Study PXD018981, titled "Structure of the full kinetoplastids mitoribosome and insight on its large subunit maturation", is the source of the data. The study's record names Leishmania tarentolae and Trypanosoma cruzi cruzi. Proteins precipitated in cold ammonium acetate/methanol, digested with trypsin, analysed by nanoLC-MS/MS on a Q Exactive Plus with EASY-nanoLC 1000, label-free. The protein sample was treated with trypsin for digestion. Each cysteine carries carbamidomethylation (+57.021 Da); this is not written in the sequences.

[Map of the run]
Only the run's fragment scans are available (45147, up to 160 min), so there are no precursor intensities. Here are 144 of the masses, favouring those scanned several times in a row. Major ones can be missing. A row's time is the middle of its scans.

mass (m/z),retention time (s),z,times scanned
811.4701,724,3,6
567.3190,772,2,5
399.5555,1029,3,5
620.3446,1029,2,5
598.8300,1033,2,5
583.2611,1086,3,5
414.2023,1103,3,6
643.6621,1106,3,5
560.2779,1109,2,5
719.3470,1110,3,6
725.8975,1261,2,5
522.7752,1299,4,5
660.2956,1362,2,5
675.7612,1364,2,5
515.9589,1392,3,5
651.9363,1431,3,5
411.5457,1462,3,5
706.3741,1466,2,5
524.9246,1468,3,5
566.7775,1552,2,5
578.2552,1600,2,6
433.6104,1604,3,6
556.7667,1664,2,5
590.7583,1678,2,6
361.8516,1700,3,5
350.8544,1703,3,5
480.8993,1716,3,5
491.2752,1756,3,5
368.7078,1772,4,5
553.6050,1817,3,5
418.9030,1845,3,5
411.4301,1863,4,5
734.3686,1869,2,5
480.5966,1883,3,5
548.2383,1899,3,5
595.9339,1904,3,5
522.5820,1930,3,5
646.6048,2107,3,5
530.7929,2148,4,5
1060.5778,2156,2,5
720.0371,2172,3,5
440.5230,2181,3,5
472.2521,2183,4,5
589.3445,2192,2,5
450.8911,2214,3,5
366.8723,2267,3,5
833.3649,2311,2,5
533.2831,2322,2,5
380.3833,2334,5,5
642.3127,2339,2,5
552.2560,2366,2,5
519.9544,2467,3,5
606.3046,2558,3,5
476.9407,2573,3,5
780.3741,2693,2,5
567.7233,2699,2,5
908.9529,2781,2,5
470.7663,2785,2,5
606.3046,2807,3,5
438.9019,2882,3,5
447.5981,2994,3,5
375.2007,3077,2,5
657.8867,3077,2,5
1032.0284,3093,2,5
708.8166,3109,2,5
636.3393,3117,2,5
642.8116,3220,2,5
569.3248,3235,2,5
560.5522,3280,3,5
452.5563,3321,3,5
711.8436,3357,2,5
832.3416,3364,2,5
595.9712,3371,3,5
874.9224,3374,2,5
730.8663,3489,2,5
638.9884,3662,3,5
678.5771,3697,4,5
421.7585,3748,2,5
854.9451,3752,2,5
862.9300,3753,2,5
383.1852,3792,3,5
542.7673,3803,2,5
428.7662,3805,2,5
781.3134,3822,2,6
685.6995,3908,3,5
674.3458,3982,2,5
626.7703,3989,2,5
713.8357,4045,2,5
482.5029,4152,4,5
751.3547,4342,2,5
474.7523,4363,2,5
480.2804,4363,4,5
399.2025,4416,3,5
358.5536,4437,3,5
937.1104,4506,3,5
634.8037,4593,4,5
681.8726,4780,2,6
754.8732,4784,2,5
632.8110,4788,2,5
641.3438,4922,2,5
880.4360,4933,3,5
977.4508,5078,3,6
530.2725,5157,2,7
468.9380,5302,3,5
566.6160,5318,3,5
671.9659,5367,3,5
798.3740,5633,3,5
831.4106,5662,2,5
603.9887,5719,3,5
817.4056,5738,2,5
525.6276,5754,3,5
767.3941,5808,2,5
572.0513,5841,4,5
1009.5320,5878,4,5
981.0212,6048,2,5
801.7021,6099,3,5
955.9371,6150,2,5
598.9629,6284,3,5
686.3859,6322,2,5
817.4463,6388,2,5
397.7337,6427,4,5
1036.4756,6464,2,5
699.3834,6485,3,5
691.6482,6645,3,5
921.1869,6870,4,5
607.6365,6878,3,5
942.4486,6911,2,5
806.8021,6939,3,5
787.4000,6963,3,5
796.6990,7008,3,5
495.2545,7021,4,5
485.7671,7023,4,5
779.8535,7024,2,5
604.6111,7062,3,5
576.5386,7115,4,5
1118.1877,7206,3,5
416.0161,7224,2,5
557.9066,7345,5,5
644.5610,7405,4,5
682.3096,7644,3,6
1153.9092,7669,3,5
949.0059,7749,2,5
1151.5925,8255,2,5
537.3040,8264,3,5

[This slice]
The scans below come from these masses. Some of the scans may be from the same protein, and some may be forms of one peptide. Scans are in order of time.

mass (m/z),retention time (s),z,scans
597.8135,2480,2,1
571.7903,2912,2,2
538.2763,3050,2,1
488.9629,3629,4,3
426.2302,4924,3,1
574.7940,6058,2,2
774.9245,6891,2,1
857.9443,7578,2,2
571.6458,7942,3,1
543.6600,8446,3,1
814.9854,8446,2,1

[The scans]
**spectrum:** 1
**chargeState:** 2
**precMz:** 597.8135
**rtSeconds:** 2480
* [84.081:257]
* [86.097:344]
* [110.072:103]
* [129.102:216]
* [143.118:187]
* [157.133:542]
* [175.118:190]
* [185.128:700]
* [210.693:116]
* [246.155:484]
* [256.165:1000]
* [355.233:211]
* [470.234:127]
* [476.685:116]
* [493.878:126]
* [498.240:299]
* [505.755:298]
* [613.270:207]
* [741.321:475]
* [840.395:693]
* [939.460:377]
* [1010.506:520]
Matches:
- ALAVVQDHDAR 0.99
Peaks accounted for:
m/z 256.165: b3
m/z 185.128: b2
m/z 840.395: y7
m/z 157.133: a2
m/z 1010.506: y9
m/z 246.155: y2
m/z 741.321: y6
m/z 939.460: y8
m/z 86.097: imm(L/I)
m/z 498.240: y4
m/z 505.755: y9²⁺
m/z 355.233: b4
m/z 613.270: y5
m/z 175.118: y1
m/z 470.234: y8²⁺
m/z 110.072: imm(H)

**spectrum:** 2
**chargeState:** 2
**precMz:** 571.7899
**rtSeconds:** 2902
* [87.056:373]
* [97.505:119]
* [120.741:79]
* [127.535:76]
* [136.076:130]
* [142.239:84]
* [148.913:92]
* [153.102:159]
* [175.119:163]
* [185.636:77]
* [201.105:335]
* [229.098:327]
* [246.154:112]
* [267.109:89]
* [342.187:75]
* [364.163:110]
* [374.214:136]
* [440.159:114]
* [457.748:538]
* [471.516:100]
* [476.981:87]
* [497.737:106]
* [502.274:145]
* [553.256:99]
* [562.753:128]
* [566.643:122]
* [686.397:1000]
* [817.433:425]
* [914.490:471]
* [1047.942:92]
Matches:
- GGNPMLAQQAR 0.99
Peaks accounted for:
m/z 686.397: y6
m/z 457.748: y8²⁺
m/z 914.490: y8
m/z 817.433: y7
m/z 87.056: a2
m/z 229.098: b3
m/z 175.119: y1
m/z 502.274: y4
m/z 374.214: y3
m/z 440.159: b5-NH3
m/z 246.154: y2
m/z 342.187: int. PML

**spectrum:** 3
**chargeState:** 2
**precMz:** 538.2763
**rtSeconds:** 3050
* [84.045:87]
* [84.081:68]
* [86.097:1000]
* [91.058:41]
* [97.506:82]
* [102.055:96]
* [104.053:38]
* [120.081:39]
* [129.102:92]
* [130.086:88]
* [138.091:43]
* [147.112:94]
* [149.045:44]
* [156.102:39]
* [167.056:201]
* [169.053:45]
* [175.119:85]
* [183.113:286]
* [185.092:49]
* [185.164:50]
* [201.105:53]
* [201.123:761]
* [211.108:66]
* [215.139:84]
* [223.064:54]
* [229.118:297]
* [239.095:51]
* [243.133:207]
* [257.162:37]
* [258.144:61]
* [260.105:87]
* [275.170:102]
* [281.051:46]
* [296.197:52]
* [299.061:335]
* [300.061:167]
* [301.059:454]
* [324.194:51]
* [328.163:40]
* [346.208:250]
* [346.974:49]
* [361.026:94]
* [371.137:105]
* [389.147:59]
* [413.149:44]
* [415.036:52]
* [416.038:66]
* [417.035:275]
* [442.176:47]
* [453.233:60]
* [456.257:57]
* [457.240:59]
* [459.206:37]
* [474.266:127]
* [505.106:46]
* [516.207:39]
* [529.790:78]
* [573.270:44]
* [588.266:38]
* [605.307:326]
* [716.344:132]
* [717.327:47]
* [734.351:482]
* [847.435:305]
Matches:
- EVIEMQAQK 0.99
Peaks accounted for:
m/z 86.097: imm(L/I)
m/z 201.123: a2
m/z 734.351: y6
m/z 605.307: y5
m/z 847.435: y7
m/z 229.118: b2
m/z 346.208: y3
m/z 243.133: int. IE
m/z 716.344: y6-H2O
m/z 474.266: y4
m/z 371.137: int. EMQ-H2O
m/z 275.170: y2
m/z 102.055: a1
m/z 147.112: y1
m/z 129.102: y1-H2O
m/z 130.086: y1-NH3
m/z 260.105: int. MQ
m/z 84.045: imm(E-H2O)
m/z 215.139: int. IE-CO
m/z 84.081: imm(K-NH3)
m/z 211.108: b2-H2O
m/z 258.144: y2-NH3
m/z 453.233: b4-H2O
m/z 457.240: y4-NH3
m/z 389.147: int. EMQ
m/z 456.257: y4-H2O
m/z 324.194: b3-H2O
m/z 717.327: y6-NH3
m/z 328.163: int. QAQ
m/z 104.053: imm(M)
m/z 257.162: y2-H2O

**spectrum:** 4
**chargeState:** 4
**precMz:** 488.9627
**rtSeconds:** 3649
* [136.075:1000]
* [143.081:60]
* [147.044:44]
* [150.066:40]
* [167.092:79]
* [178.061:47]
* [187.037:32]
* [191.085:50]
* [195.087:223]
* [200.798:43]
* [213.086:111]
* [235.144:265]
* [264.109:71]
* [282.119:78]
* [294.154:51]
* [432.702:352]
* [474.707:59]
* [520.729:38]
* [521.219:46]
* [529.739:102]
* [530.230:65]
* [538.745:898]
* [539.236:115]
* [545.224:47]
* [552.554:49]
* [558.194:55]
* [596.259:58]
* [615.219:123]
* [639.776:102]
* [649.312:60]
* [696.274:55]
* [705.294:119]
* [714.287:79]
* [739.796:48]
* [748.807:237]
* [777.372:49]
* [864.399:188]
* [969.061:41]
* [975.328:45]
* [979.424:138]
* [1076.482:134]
Matches:
- ATGSPAGEDSESSGAAGTDSAK 0.60
Peaks accounted for:
m/z 432.702: y10²⁺
m/z 864.399: y10
m/z 649.312: y7
m/z 777.372: y9

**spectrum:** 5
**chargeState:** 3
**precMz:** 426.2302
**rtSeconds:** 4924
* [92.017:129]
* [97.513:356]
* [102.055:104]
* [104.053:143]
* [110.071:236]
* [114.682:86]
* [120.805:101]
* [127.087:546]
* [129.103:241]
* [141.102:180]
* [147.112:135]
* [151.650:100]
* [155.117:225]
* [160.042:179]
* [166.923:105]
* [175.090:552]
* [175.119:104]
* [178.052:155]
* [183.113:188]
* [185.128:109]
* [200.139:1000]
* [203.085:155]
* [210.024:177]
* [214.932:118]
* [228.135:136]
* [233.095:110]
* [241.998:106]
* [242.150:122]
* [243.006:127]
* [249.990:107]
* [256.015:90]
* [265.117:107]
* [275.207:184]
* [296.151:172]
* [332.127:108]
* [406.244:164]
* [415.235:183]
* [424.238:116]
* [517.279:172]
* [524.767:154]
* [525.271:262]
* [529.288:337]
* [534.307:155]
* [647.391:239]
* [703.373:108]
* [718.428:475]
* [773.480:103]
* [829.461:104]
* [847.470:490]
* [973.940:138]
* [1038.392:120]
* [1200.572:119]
Matches:
- NIAMEALQMKK 0.99
Peaks accounted for:
m/z 200.139: a2
m/z 847.470: y7
m/z 718.428: y6
m/z 129.103: y1-H2O
m/z 647.391: y5
m/z 275.207: y2
m/z 415.235: y7-H2O²⁺
m/z 517.279: y4-NH3
m/z 406.244: y3
m/z 534.307: y4
m/z 104.053: imm(M)
m/z 228.135: b2
m/z 147.112: y1
m/z 424.238: y7²⁺
m/z 332.127: int. AME
m/z 102.055: imm(E)
m/z 829.461: y7-H2O

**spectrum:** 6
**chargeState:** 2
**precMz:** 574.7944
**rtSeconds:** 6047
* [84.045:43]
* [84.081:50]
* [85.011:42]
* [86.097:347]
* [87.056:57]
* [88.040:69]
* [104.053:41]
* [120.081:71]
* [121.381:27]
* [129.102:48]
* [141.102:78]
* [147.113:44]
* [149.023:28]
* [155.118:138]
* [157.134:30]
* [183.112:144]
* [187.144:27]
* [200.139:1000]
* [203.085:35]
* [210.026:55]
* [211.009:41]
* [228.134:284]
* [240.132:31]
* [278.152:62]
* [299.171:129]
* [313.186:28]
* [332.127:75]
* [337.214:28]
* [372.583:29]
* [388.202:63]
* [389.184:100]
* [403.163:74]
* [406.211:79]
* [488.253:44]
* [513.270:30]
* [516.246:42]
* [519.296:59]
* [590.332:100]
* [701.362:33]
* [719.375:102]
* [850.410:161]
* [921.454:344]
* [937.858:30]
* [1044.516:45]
Relative to scan 5, this peptide measures about 128.09 Da lighter. Shared peaks include scan 5's b2 and y1. Shifted by that mass: that scan's y3 to 278.152 (y2 here), y4 to 406.211 (y3 here), y5 to 519.296 (y4 here), y6 to 590.332 (y5 here), y7 to 719.375 (y6 here).
Matches:
- NIAMEALQMK 0.99
Peaks accounted for:
m/z 200.139: a2
m/z 86.097: imm(L/I)
m/z 921.454: y8
m/z 228.134: b2
m/z 850.410: y7
m/z 299.171: b3
m/z 719.375: y6
m/z 389.184: y3-NH3
m/z 590.332: y5
m/z 406.211: y3
m/z 332.127: int. AME
m/z 403.163: int. AMEA
m/z 388.202: y3-H2O
m/z 278.152: y2
m/z 519.296: y4
m/z 87.056: a1
m/z 84.081: imm(K-NH3)
m/z 129.102: y1-H2O
m/z 147.113: y1
m/z 84.045: imm(E-H2O)
m/z 104.053: imm(M)
m/z 203.085: int. AM
m/z 701.362: y6-H2O
m/z 313.186: int. ALQ

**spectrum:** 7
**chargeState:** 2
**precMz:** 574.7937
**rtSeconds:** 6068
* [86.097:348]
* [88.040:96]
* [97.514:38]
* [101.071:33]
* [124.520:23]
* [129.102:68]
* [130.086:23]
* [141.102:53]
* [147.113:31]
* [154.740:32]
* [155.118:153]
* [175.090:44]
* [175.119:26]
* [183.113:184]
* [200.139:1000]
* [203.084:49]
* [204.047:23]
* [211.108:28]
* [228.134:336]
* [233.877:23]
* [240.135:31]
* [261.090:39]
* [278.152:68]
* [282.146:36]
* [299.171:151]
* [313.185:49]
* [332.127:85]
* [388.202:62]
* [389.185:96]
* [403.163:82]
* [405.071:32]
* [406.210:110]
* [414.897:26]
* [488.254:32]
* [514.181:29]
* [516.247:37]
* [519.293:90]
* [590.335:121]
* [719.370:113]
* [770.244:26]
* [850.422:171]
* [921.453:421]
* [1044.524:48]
Same precursor as scan 6 and at about the same time. The peaks in common include scan 6's y1, y2, y3, y4, y5, y6, y7 and y8.
Matches:
- NIAMEALQMK 0.99
Peaks accounted for:
m/z 200.139: a2
m/z 921.453: y8
m/z 86.097: imm(L/I)
m/z 228.134: b2
m/z 850.422: y7
m/z 299.171: b3
m/z 590.335: y5
m/z 719.370: y6
m/z 406.210: y3
m/z 389.185: y3-NH3
m/z 519.293: y4
m/z 332.127: int. AME
m/z 403.163: int. AMEA
m/z 129.102: y1-H2O
m/z 278.152: y2
m/z 388.202: y3-H2O
m/z 313.185: int. ALQ
m/z 203.084: int. AM
m/z 175.090: int. AM-CO
m/z 261.090: int. ME
m/z 282.146: b3-NH3
m/z 101.071: imm(Q)
m/z 147.113: y1
m/z 211.108: b2-NH3
m/z 130.086: y1-NH3

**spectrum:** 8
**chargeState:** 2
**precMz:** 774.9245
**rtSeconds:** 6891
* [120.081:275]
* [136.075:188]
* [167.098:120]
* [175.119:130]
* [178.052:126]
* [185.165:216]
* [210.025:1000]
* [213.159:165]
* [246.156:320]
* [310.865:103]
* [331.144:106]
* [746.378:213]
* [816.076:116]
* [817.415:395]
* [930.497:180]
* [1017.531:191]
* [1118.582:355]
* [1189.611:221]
Matches:
- VLFATSIAGQSLDAR 0.99
Peaks accounted for:
m/z 817.415: y8
m/z 1118.582: y11
m/z 246.156: y2
m/z 120.081: imm(F)
m/z 1189.611: y12
m/z 185.165: a2
m/z 746.378: y7
m/z 1017.531: y10
m/z 930.497: y9
m/z 213.159: b2
m/z 175.119: y1

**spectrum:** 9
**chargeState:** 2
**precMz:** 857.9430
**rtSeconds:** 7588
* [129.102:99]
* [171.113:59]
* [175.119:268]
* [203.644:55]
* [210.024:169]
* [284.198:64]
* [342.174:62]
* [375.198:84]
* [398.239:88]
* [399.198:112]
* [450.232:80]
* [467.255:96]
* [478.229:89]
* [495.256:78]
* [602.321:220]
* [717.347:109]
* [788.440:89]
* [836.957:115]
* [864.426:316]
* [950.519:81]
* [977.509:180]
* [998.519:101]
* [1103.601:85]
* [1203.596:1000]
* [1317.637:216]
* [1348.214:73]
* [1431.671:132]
Matches:
- IGINNPELFDNLAER 0.99
Peaks accounted for:
m/z 1203.596: y10
m/z 864.426: y7
m/z 175.119: y1
m/z 602.321: y5
m/z 1317.637: y11
m/z 977.509: y8
m/z 1431.671: y12
m/z 399.198: int. GINN
m/z 717.347: y6
m/z 998.519: b9
m/z 398.239: b4
m/z 375.198: y3
m/z 495.256: b5-NH3
m/z 284.198: b3
m/z 342.174: int. INN
m/z 171.113: b2

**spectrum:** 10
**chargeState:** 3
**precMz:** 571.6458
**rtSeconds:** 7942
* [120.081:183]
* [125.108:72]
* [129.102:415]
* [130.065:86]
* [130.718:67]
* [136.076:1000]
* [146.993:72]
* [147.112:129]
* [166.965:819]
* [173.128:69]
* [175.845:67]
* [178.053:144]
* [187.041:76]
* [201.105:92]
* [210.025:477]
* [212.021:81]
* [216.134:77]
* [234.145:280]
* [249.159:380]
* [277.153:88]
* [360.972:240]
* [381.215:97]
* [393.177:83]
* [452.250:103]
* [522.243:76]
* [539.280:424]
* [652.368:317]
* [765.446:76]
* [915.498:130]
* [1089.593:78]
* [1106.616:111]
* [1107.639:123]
Matches:
- YLDSKGVANIISAFSK 0.99
Peaks accounted for:
m/z 136.076: imm(Y)
m/z 539.280: y5
m/z 129.102: y1-H2O
m/z 249.159: a2
m/z 652.368: y6
m/z 234.145: y2
m/z 120.081: imm(F)
m/z 147.112: y1
m/z 1106.616: y11
m/z 452.250: y4
m/z 381.215: y3
m/z 277.153: b2
m/z 393.177: int. SAFS
m/z 1089.593: y11-NH3
m/z 216.134: y2-H2O
m/z 765.446: y7

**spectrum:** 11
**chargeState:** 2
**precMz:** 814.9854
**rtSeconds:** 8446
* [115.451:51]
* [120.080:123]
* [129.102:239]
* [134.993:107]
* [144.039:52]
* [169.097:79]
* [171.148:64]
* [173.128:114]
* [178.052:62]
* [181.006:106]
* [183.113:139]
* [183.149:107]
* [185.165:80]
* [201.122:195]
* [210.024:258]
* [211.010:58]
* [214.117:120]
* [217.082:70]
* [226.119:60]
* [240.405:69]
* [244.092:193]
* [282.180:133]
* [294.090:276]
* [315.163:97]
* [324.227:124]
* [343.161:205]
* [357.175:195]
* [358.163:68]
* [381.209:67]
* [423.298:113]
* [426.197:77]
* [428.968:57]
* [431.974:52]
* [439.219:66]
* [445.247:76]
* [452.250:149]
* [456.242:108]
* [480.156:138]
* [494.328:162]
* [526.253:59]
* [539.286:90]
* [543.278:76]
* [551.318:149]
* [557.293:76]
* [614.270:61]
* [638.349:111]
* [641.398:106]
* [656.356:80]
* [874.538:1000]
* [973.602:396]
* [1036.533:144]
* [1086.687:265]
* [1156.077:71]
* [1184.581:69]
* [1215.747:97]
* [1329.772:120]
Matches:
- VTVNELVPLIVAFSK 0.99
Peaks accounted for:
m/z 874.538: y8
m/z 973.602: y9
m/z 1086.687: y10
m/z 129.102: y1-H2O
m/z 343.161: int. VNE
m/z 201.122: b2
m/z 357.175: int. NEL
m/z 244.092: int. NE
m/z 494.328: int. PLIVA
m/z 452.250: y4
m/z 551.318: y5
m/z 183.113: b2-H2O
m/z 282.180: b3-H2O
m/z 324.227: int. PLI
m/z 120.080: imm(F)
m/z 1329.772: y12
m/z 214.117: int. VN
m/z 173.128: a2
m/z 423.298: int. LVPL
m/z 638.349: b6-H2O
m/z 456.242: int. VNEL
m/z 641.398: int. PLIVAF
m/z 315.163: int. TVN
m/z 1215.747: y11
m/z 656.356: b6
m/z 543.278: b5
m/z 381.209: y3
m/z 526.253: b5-NH3

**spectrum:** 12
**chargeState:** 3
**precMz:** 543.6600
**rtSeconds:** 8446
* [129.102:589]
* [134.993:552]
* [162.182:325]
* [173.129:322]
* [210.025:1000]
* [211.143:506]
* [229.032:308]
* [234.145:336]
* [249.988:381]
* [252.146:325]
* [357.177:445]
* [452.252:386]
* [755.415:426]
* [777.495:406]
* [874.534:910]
Matches:
- VTVNELVPLIVAFSK 0.90
Peaks accounted for:
m/z 874.534: y8
m/z 129.102: y1-H2O
m/z 357.177: int. NEL
m/z 755.415: b7
m/z 777.495: y7
m/z 452.252: y4
m/z 234.145: y2
m/z 173.129: a2

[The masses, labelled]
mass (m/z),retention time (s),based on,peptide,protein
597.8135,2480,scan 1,ALAVVQDHDAR,MRB1 complex subunit MRB3010 (A0A2V2UYP9)
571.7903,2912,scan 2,GGNPMLAQQAR,MRB1 complex subunit MRB3010 (A0A2V2UYP9)
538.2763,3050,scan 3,EVIEMQAQK,MRB1 complex subunit MRB3010 (A0A2V2UYP9)
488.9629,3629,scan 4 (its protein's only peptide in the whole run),ATGSPAGEDSESSGAAGTDSAK (uncertain),"Putative trans-sialidase, Group I (A0A2V2VZH5), if the peptide is right (rests on one peptide)"
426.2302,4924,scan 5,NIAMEALQMKK,MRB1 complex subunit MRB3010 (A0A2V2UYP9)
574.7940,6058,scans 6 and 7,NIAMEALQMK,MRB1 complex subunit MRB3010 (A0A2V2UYP9)
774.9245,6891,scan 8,VLFATSIAGQSLDAR,MRB1 complex subunit MRB3010 (A0A2V2UYP9)
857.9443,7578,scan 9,IGINNPELFDNLAER,MRB1 complex subunit MRB3010 (A0A2V2UYP9)
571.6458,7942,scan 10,YLDSKGVANIISAFSK,MRB1 complex subunit MRB3010 (A0A2V2UYP9)
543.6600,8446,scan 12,VTVNELVPLIVAFSK,MRB1 complex subunit MRB3010 (A0A2V2UYP9)
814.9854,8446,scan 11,VTVNELVPLIVAFSK,MRB1 complex subunit MRB3010 (A0A2V2UYP9)

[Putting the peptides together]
- Scans 1, 2, 3, 5, 6, 7, 8, 9, 10, 11 and 12: 9 peptides of MRB1 complex subunit MRB3010 (C3747_187g14, A0A2V2UYP9, Trypanosoma cruzi). These scans cover residues 70-80, 86-96, 98-112, 169-177, 184-199, 261-275 and 350-375 of its 521 residues.